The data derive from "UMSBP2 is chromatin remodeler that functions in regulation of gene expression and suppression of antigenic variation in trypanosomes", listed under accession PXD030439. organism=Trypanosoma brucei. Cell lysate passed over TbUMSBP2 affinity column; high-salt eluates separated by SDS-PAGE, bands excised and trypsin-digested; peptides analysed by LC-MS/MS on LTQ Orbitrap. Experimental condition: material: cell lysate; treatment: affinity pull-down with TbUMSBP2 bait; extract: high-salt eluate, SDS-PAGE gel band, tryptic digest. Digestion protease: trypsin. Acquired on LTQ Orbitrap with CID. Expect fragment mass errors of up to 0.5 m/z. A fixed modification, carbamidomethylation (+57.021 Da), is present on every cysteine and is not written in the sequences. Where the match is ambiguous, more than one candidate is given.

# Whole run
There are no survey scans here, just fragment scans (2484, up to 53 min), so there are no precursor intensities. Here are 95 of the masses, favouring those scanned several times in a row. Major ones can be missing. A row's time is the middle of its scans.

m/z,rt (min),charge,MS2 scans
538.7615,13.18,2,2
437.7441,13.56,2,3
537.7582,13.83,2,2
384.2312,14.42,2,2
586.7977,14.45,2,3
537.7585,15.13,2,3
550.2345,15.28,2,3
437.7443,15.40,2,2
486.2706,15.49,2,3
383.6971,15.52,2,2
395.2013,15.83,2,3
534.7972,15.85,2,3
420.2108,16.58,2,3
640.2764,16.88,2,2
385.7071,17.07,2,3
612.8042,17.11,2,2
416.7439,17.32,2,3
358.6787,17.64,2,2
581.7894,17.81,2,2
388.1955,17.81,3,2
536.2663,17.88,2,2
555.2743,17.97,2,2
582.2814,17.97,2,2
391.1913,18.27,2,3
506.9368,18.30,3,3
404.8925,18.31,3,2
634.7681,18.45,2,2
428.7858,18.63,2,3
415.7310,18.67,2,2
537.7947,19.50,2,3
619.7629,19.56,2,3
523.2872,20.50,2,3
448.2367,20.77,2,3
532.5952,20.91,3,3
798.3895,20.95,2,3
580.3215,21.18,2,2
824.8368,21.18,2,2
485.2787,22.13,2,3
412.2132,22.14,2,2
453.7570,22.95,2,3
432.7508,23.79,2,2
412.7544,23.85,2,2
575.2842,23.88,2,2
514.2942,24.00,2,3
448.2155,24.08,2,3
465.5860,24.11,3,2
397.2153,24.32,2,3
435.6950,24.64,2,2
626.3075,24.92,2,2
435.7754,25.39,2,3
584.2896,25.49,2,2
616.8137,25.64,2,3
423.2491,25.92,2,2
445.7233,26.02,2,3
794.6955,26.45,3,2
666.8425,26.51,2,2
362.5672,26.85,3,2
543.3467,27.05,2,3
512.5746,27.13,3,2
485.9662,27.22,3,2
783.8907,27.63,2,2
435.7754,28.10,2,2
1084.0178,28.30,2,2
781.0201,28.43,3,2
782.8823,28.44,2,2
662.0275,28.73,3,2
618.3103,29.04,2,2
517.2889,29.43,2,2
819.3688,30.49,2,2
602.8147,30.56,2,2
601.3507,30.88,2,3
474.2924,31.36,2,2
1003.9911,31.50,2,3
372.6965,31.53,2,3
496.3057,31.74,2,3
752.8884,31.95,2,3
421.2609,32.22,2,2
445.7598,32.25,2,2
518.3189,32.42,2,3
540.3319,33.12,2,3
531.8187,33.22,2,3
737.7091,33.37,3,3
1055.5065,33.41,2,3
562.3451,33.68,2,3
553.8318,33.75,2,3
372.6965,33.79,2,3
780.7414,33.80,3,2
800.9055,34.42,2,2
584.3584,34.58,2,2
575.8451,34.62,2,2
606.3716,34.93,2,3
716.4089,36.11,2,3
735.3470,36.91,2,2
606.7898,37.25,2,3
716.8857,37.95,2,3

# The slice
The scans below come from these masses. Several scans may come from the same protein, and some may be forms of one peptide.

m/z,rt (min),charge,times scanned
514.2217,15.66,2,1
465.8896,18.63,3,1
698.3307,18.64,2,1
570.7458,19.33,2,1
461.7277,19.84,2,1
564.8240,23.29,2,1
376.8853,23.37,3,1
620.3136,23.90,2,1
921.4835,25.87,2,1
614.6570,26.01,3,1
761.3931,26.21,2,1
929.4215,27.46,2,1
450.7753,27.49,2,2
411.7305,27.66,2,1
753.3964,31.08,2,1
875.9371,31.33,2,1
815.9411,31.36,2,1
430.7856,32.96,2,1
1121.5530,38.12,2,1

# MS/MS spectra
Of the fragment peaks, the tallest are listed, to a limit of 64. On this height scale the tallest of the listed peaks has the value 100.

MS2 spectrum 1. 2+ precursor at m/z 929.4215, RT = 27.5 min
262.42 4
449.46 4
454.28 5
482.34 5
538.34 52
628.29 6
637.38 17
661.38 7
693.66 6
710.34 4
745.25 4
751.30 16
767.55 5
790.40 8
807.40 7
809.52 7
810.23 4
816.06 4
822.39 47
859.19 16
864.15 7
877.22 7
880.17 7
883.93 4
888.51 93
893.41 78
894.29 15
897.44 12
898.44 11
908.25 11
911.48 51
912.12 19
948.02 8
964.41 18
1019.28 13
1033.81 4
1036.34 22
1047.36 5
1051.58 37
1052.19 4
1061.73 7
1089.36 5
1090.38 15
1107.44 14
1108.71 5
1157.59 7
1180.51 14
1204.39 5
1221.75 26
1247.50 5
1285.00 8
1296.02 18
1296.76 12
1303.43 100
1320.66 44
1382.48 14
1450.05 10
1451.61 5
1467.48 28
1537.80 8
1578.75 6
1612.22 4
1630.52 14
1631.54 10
First choice: QVTM(ox)SDESAAANVFESR
Assignment confidence: high
Protein: Retrotransposon hot spot (RHS) protein, putative (3B10.235, Q584M5)
Identified fragments: y4 538.34, y5 637.38, b6-NH3 661.38, y6 751.30, b7-NH3 790.40, b7 807.40, y15²⁺ 816.06, y7 822.39, b8-NH3 877.22, y8 893.41, y9 964.41, b10-NH3 1019.28, b10 1036.34, y10 1051.58, b11-H2O 1089.36, b11-NH3 1090.38, b11 1107.44, y11 1180.51, b12-NH3 1204.39, b13-NH3 1303.43, b13 1320.66, y13 1382.48, b14 1467.48, b15-H2O 1578.75, y15 1630.52, y15 iso1 1631.54

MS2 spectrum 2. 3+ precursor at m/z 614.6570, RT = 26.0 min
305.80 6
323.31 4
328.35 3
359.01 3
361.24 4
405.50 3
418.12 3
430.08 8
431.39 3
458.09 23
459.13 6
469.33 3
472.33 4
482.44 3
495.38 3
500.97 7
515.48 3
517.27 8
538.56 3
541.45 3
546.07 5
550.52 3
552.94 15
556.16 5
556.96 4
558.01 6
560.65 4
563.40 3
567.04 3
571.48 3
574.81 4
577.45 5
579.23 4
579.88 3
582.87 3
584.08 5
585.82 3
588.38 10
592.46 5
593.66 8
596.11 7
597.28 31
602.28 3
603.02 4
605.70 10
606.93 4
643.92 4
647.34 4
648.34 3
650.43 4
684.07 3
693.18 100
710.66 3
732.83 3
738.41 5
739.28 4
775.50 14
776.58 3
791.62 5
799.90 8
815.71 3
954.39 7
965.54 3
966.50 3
First choice: DENVPPPAAAAAQPPQIR
Assignment confidence: fairly high
Protein: Retrotransposon hot spot (RHS) protein, putative (3B10.235, Q584M5)
Identified fragments: a4 430.08, b4 458.09, b4 iso1 459.13, b11²⁺ 517.27, b12²⁺ 552.94, y14²⁺ 693.18, y6 738.41

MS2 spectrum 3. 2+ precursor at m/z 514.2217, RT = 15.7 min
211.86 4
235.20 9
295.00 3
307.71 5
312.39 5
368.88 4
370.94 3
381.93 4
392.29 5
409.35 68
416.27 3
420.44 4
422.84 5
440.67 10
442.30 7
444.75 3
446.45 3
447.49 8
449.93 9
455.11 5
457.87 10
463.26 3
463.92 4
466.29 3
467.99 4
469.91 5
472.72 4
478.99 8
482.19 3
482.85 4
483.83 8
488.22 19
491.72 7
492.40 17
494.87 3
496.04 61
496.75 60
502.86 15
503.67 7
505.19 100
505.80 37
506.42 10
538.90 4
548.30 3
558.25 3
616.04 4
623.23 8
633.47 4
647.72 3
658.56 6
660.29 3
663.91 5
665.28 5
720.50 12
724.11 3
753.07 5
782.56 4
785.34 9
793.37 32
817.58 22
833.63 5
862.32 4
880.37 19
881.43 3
First choice: unknown

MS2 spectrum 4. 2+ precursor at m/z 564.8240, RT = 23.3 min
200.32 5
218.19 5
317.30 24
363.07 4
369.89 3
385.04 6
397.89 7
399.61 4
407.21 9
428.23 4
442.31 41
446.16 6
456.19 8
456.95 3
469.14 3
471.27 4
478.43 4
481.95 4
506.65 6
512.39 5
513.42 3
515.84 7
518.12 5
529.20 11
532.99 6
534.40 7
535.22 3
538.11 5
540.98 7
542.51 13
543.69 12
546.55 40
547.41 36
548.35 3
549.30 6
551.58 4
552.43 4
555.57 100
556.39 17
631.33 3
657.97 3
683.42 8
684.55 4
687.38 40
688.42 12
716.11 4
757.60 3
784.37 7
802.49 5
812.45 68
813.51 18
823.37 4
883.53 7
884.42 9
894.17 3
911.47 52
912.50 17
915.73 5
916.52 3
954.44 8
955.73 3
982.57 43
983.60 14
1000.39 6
First choice: GRLDGALEVAK
Assignment confidence: high
Protein: Retrotransposon hot spot (RHS) protein, putative (3B10.235, Q584M5)
Identified fragments: y2 218.19, y3 317.30, b8²⁺ 407.21, y4-H2O 428.23, b4 442.31, y4 446.16, b9²⁺ 456.19, a5 471.27, precursor-H2O²⁺ 555.57, b7 683.42, b7 iso1 684.55, y7 687.38, y7 iso1 688.42, y8 802.49, b8 812.45, b8 iso1 813.51, a9 883.53, b9 911.47, b9 iso1 912.50, b10 982.57, b10 iso1 983.60

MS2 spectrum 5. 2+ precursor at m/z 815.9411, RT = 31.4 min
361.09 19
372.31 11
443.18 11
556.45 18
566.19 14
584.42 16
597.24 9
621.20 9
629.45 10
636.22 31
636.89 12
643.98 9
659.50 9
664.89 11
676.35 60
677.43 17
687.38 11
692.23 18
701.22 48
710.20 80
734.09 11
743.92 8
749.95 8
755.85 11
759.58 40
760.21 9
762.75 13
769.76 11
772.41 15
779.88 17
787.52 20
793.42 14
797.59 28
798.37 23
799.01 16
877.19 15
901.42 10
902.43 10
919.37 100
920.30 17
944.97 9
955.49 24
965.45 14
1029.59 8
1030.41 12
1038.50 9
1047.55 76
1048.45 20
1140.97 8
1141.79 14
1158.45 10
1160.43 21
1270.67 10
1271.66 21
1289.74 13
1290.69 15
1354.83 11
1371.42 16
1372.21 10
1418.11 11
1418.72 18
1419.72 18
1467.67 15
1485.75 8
First choice: IVEELKNEWETIK
Assignment confidence: high
Protein: Retrotransposon hot spot (RHS) protein, putative (3B10.235, Q584M5)
Identified fragments: y3 361.09, a4 443.18, a5 556.45, b5-H2O 566.19, b5 584.42, b10²⁺ or y10-H2O²⁺ 636.22, y5 676.35, y5 iso1 677.43, y11²⁺ 710.20, y12²⁺ 759.58, y7-H2O 901.42, y7-NH3 902.43, y7 919.37, y7 iso1 920.30, b8 955.49, y8-H2O 1029.59, y8 1047.55, y8 iso1 1048.45, y9 1160.43, b10 1270.67, y10-H2O 1271.66, y10 1289.74, y11 1418.72, y11 iso1 1419.72, b12-NH3 1467.67

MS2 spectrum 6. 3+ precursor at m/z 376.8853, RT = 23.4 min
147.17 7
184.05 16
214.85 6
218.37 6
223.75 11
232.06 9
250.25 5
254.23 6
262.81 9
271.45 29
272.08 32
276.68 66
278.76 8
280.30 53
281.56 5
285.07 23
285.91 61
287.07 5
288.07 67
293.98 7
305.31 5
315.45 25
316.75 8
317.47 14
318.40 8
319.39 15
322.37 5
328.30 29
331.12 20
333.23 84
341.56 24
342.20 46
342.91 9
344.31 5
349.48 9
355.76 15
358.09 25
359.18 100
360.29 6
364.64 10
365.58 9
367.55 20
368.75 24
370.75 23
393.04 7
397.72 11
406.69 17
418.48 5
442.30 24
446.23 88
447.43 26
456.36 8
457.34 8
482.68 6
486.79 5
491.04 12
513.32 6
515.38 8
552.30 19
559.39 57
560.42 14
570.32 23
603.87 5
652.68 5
Same neutral mass as scan 4, in a different charge state and at about the same time. Recurring here: that scan's b4, b9²⁺, y2 and y4.
First choice: GRLDGALEVAK
Assignment confidence: high
Protein: Retrotransposon hot spot (RHS) protein, putative (3B10.235, Q584M5)
Identified fragments: y1 147.17, y2 218.37, b5²⁺ 250.25, b6-H2O²⁺ 276.68, y5²⁺ 280.30, b6²⁺ 285.91, b7-H2O²⁺ 333.23, b7²⁺ 342.20, y7²⁺ 344.31, b8²⁺ 406.69, b4 442.30, y4 446.23, b9²⁺ 456.36, y5 559.39, y5 iso1 560.42, b6 570.32

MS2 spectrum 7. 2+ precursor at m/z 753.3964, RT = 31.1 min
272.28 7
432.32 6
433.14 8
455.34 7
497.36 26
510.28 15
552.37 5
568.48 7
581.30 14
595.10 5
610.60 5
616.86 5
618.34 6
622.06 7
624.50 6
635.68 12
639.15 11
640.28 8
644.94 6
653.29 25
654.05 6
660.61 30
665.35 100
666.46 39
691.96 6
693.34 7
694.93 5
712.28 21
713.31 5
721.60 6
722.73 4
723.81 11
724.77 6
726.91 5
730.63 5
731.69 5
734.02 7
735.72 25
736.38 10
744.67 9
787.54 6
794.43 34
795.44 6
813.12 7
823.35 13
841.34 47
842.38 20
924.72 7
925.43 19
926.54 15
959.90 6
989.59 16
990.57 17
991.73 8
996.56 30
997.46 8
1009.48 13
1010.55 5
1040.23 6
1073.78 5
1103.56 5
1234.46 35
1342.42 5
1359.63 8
First choice: DAPLLAMEPAPQPR
Assignment confidence: high
Protein: Retrotransposon hot spot (RHS) protein, putative (3B10.235, Q584M5)
Identified fragments: y2 272.28, y4 497.36, b5 510.28, b6 581.30, y12²⁺ 660.61, y6 665.35, y6 iso1 666.46, b7 712.28, b7 iso1 713.31, precursor-H2O²⁺ 744.67, y7 794.43, y7 iso1 795.44, b8-H2O 823.35, b8 841.34, b8 iso1 842.38, y8 925.43, y8 iso1 926.54, y9 996.56, y9 iso1 997.46, b10 1009.48, b10 iso1 1010.55, b12 1234.46

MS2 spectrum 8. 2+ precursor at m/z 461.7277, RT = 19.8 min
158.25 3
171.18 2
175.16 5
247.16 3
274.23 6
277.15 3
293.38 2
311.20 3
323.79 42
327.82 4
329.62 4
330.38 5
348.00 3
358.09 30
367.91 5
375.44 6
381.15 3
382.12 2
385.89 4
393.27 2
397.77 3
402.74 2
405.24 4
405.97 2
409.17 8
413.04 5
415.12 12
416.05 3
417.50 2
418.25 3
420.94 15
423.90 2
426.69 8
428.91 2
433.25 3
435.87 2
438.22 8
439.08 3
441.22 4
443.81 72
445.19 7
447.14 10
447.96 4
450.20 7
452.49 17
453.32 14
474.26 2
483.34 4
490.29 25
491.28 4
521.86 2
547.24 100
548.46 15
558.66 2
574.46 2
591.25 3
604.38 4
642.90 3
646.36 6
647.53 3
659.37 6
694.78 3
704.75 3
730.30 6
First choice: EFVGPM(ox)AR
Assignment confidence: medium
Protein: Retrotransposon hot spot (RHS) protein, putative (3B10.235, Q584M5), if the peptide is right
Identified fragments: y1 175.16, b2 277.15, y6²⁺ 323.79, b3-H2O 358.09, y3 393.27, b4-H2O 415.12, b4-H2O iso1 416.05, b4 433.25, precursor-H2O²⁺ 452.49, y4 490.29, y4 iso1 491.28, y5 547.24, y6 646.36, y6 iso1 647.53, b6-H2O 659.37, b7-H2O 730.30

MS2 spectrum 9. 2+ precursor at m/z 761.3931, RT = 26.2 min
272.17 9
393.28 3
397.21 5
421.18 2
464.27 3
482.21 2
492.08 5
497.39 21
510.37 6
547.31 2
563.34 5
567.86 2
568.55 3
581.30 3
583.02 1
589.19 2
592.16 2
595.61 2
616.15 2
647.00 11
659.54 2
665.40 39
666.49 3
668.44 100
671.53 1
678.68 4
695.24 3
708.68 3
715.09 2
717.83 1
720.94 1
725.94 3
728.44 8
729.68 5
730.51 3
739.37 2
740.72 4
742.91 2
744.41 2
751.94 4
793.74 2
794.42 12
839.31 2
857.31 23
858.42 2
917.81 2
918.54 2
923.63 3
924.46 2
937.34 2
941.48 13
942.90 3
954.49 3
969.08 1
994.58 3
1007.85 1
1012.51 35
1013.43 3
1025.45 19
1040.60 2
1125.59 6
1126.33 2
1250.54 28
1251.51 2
Relative to scan 7, this peptide measures about 15.99 Da heavier. Recurring here: that scan's b5, b6, y2, y4, y6 and y7. Shifted by that mass: scan 7's b7 to 728.44, b8 to 857.31, b10 to 1025.45, b12 to 1250.54, y8 to 941.48.
First choice: DAPLLAM(ox)EPAPQPR
Assignment confidence: high
Protein: Retrotransposon hot spot (RHS) protein, putative (3B10.235, Q584M5)
Identified fragments: y2 272.17, b4 397.21, y4 497.39, b5 510.37, b6 581.30, y6 665.40, y6 iso1 666.49, y12²⁺ 668.44, b7 728.44, y7 794.42, b8 857.31, b8 iso1 858.42, y8 941.48, b9 954.49, y9-H2O 994.58, y9 1012.51, y9 iso1 1013.43, b10 1025.45, y10 1125.59, b12 1250.54, b12 iso1 1251.51

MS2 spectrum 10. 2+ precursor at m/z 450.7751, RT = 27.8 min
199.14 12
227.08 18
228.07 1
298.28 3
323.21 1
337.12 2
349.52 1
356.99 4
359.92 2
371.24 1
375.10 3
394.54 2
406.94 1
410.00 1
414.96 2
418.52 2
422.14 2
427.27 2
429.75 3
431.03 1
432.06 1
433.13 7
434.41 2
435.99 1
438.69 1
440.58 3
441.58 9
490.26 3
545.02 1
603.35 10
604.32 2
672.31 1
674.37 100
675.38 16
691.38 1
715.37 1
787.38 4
First choice: LLAIDVEK
Assignment confidence: fairly high
Protein: Retrotransposon hot spot (RHS) protein, putative (3B10.235, Q584M5)
Identified fragments: a2 199.14, b2 227.08, b3 298.28, y3 375.10, precursor-H2O²⁺ 441.58, y4 490.26, y5 603.35, y5 iso1 604.32, y6 674.37, y6 iso1 675.38, y7 787.38

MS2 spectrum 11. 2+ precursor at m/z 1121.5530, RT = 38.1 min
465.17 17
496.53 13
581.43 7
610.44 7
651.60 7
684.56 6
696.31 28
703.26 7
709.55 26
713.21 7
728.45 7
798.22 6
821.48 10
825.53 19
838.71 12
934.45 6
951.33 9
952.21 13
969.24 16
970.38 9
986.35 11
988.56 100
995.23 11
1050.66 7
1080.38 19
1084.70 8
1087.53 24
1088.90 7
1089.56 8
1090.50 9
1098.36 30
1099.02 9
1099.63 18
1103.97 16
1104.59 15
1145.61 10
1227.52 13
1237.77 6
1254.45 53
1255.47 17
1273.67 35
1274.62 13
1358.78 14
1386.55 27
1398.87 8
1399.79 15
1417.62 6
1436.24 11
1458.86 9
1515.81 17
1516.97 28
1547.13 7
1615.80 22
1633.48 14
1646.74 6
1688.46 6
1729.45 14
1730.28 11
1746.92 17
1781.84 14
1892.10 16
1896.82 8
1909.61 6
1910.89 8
First choice: AAQTAGGAVELEGVYESIYN(deam)AK
Assignment confidence: fairly high
Protein: Retrotransposon hot spot (RHS) protein, putative (3B10.235, Q584M5)
Identified fragments: b8-H2O 610.44, y6 696.31, y7 825.53, b11-H2O 951.33, b11 969.24, b11 iso1 970.38, y19²⁺ 986.35, y8 988.56, y20²⁺ 1050.66, b12-H2O 1080.38, y9 1087.53, b12 1098.36, b14-NH3 1237.77, b14 1254.45, b14 iso1 1255.47, y11 1273.67, y11 iso1 1274.62, y12 1386.55, b15-H2O 1399.79, b15 1417.62, y13 1515.81, b17-H2O 1615.80, b18 1746.92, y17-H2O 1781.84

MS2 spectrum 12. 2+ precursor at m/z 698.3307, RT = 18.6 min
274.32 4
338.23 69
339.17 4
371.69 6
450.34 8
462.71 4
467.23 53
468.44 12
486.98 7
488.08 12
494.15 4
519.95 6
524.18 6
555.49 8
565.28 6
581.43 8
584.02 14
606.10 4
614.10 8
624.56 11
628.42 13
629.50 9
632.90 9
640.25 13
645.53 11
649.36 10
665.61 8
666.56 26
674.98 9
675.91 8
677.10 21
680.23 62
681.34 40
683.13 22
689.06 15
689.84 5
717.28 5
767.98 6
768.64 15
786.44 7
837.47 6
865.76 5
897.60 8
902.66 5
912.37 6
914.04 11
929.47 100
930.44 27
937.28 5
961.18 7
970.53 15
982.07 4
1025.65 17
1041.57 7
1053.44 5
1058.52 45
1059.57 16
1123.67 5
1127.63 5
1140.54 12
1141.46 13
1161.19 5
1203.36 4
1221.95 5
First choice: VRDAGESVDEYR
Assignment confidence: high
Protein: Retrotransposon hot spot (RHS) protein, putative (3B10.235, Q584M5)
Identified fragments: y2 338.23, y3 467.23, y4-NH3 565.28, b6 628.42, a8 786.44, b9-NH3 912.37, b9 929.47, b9 iso1 930.44, y9 1025.65, b10-NH3 1041.57, b10 1058.52, b10 iso1 1059.57, y10 1140.54

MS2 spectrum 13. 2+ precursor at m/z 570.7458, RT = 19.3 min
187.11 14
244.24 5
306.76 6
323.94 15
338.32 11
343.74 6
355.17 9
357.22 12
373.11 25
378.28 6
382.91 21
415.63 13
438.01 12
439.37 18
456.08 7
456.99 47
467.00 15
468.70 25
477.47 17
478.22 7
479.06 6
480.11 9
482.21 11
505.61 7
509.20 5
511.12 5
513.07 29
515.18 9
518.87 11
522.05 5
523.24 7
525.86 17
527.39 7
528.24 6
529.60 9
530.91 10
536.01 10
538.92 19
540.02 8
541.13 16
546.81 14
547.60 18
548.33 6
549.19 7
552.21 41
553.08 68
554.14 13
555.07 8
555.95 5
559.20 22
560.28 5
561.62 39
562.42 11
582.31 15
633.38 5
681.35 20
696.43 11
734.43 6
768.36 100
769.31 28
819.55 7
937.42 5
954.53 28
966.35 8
First choice: DAGESVDEYR
Assignment confidence: high
Protein: Retrotransposon hot spot (RHS) protein, putative (3B10.235, Q584M5)
Identified fragments: b2 187.11, b3 244.24, y2 338.32, b4-H2O 355.17, b4 373.11, b6 559.20, b6 iso1 560.28, precursor-H2O²⁺ 561.62, y4 582.31, y5 681.35, y6 768.36, y6 iso1 769.31, y8-NH3 937.42, y8 954.53, b9 966.35

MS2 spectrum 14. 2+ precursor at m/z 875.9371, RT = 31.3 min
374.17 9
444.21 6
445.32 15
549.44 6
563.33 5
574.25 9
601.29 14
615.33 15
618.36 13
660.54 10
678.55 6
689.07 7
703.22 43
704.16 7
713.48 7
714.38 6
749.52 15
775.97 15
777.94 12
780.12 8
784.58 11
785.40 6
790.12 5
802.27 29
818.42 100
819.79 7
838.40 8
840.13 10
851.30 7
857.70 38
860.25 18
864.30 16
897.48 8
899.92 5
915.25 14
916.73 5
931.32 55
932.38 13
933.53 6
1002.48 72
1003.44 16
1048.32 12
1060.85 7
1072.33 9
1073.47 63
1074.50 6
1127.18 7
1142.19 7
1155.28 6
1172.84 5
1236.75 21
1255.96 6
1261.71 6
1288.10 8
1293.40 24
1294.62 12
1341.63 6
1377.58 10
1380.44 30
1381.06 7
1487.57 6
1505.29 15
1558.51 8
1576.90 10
First choice: LSVASGYAALDEEAQAR
Assignment confidence: high
Protein: Retrotransposon hot spot (RHS) protein, putative (3B10.235, Q584M5)
Identified fragments: y3 374.17, y4 445.32, y5 574.25, y6 703.22, y6 iso1 704.16, b8 749.52, y15²⁺ 775.97, b9-H2O 802.27, y7 818.42, b10-H2O 915.25, y8 931.32, y8 iso1 932.38, y9 1002.48, y9 iso1 1003.44, b11 1048.32, y10 1073.47, y10 iso1 1074.50, y11 1236.75, y12 1293.40, b14 1377.58, y13 1380.44, b15-H2O 1487.57, b16 1576.90

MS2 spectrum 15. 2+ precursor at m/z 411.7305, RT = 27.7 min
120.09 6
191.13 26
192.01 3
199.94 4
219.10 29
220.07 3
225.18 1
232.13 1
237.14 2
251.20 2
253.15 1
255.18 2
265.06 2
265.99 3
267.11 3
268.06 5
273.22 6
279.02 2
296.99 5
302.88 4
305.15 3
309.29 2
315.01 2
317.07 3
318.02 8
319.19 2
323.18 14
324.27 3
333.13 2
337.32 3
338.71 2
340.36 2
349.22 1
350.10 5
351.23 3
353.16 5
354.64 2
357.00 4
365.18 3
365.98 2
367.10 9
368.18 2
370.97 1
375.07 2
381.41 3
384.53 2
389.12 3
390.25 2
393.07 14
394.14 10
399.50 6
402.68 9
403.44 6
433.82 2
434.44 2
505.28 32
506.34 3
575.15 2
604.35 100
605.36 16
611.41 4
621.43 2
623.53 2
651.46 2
First choice: AFVAWTK
Assignment confidence: medium
Protein: Retrotransposon hot spot (RHS) protein, putative (3B10.235, Q584M5), if the peptide is right
Identified fragments: immonium F 120.09, a2 191.13, b2 219.10, y6-H2O²⁺ 367.10, b4 389.12, precursor-H2O²⁺ 402.68, y4 505.28, y4 iso1 506.34, y5 604.35, y5 iso1 605.36

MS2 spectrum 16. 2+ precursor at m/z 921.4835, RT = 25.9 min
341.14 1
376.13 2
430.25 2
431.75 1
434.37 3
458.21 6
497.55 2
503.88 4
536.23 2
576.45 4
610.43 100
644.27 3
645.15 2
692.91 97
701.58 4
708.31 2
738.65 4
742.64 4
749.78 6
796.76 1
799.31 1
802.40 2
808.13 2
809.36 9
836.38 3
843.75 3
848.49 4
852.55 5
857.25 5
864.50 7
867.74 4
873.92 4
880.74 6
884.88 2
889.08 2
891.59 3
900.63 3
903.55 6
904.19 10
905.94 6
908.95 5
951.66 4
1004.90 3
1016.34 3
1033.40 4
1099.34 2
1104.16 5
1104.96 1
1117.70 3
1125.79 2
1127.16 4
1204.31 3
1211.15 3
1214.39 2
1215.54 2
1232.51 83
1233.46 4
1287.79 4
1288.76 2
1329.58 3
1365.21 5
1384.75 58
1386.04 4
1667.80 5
First choice: DENVPPPAAAAAQPPQIR
Assignment confidence: high
Protein: Retrotransposon hot spot (RHS) protein, putative (3B10.235, Q584M5)
Identified fragments: b3-H2O 341.14, a4 430.25, b4 458.21, y5 610.43, y14²⁺ 692.91, y15²⁺ 742.64, b8-H2O 802.40, y7 809.36, b9 891.59, y9 951.66, b11-NH3 1016.34, b11 1033.40, b13 1232.51, b13 iso1 1233.46, y13 1287.79, y13 iso1 1288.76, b14 1329.58, y14 1384.75, b17 1667.80

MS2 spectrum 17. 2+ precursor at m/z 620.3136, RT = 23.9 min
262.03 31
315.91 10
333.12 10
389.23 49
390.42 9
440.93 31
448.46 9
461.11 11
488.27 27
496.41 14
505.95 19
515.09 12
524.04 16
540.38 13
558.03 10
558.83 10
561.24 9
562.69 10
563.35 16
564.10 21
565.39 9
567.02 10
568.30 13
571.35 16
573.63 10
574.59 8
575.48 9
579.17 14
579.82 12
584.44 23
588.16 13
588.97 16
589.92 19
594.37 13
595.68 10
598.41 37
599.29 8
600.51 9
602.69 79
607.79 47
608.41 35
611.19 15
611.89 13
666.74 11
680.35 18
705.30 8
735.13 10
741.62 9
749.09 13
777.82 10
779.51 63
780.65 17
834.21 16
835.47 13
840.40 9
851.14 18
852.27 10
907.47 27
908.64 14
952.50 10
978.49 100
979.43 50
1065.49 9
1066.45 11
First choice: NM(ox)AQYQVTLR
Assignment confidence: high
Protein: Retrotransposon hot spot (RHS) protein, putative (3B10.235, Q584M5)
Identified fragments: b2 262.03, b3 333.12, y3 389.23, y3 iso1 390.42, b4 461.11, y4 488.27, y9²⁺ 563.35, precursor-H2O²⁺ 611.19, y6 779.51, y6 iso1 780.65, y7 907.47, y7 iso1 908.64, b8 952.50, y8 978.49, y8 iso1 979.43, b9 1065.49

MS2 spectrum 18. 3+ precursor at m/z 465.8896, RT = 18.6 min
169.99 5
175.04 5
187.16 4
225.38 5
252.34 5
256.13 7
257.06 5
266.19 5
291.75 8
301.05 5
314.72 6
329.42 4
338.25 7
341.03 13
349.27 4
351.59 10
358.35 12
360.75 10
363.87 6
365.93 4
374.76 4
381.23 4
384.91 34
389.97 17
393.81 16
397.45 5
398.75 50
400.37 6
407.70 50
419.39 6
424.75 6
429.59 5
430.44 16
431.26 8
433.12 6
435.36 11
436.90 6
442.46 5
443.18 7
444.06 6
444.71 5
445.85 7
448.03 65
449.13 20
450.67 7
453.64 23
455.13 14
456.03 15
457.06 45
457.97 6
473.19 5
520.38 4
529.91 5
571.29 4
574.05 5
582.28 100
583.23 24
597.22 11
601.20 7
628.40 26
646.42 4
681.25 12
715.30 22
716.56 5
Relative to scan 13, the neutral mass is about 255.17 Da heavier. Recurring here: that scan's y2, y4 and y5. Moved by the same mass: that scan's b4 to 628.40 (b6 here).
First choice: VRDAGESVDEYR
Assignment confidence: high
Protein: Retrotransposon hot spot (RHS) protein, putative (3B10.235, Q584M5)
Identified fragments: y1 175.04, b2 256.13, y4²⁺ 291.75, y2 338.25, b7²⁺ 358.35, y6²⁺ 384.91, b8-H2O²⁺ 398.75, b8²⁺ 407.70, y4 582.28, y4 iso1 583.23, b6 628.40, y5 681.25, b7 715.30

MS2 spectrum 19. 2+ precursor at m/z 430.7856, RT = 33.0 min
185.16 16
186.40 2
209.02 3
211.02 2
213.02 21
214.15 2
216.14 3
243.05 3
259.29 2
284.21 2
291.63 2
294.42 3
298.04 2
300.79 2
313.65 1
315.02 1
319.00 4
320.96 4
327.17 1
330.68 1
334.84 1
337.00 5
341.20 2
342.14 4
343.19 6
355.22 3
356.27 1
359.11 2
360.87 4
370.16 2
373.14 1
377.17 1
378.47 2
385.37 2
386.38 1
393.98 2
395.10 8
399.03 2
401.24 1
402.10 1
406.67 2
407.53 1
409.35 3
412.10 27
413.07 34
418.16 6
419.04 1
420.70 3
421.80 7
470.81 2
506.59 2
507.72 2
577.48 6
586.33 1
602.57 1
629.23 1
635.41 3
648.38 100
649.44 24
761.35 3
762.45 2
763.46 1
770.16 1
First choice: VIAALVFK
Assignment confidence: fairly high
Protein: Retrotransposon hot spot (RHS) protein, putative (3B10.235, Q584M5)
Identified fragments: a2 185.16, b2 213.02, b3 284.21, b4 355.22, precursor-H2O²⁺ 421.80, y5 577.48, y6 648.38, y6 iso1 649.44, y7 761.35

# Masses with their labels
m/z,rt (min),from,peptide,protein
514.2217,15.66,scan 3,not assigned,-
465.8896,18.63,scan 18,VRDAGESVDEYR,3B10.235
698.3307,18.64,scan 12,VRDAGESVDEYR,3B10.235
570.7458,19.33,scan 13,DAGESVDEYR,3B10.235
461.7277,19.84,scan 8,EFVGPM(ox)AR (uncertain),"3B10.235, if the peptide is right"
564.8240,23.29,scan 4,GRLDGALEVAK,3B10.235
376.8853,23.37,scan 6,GRLDGALEVAK,3B10.235
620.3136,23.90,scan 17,NM(ox)AQYQVTLR,3B10.235
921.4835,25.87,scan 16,DENVPPPAAAAAQPPQIR,3B10.235
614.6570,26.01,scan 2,DENVPPPAAAAAQPPQIR,3B10.235
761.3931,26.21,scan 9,DAPLLAM(ox)EPAPQPR,3B10.235
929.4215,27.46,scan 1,QVTM(ox)SDESAAANVFESR,3B10.235
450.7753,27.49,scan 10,LLAIDVEK,3B10.235
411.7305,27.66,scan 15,AFVAWTK (uncertain),"3B10.235, if the peptide is right"
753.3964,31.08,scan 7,DAPLLAMEPAPQPR,3B10.235
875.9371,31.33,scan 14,LSVASGYAALDEEAQAR,3B10.235
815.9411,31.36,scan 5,IVEELKNEWETIK,3B10.235
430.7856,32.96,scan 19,VIAALVFK,3B10.235
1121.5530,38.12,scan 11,AAQTAGGAVELEGVYESIYN(deam)AK,3B10.235

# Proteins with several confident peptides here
- Scans 1, 2, 4, 5, 6, 7, 9, 10, 11, 12, 13, 14, 16, 17, 18 and 19: 12 peptides of Retrotransposon hot spot (RHS) protein, putative (3B10.235, Q584M5). These scans cover residues 32-49, 174-184, 190-211, 391-398, 468-497, 563-574, 590-597, 602-618, 795-804 and 823-836 of its 845 residues. Scans 8 and 15 may belong here too.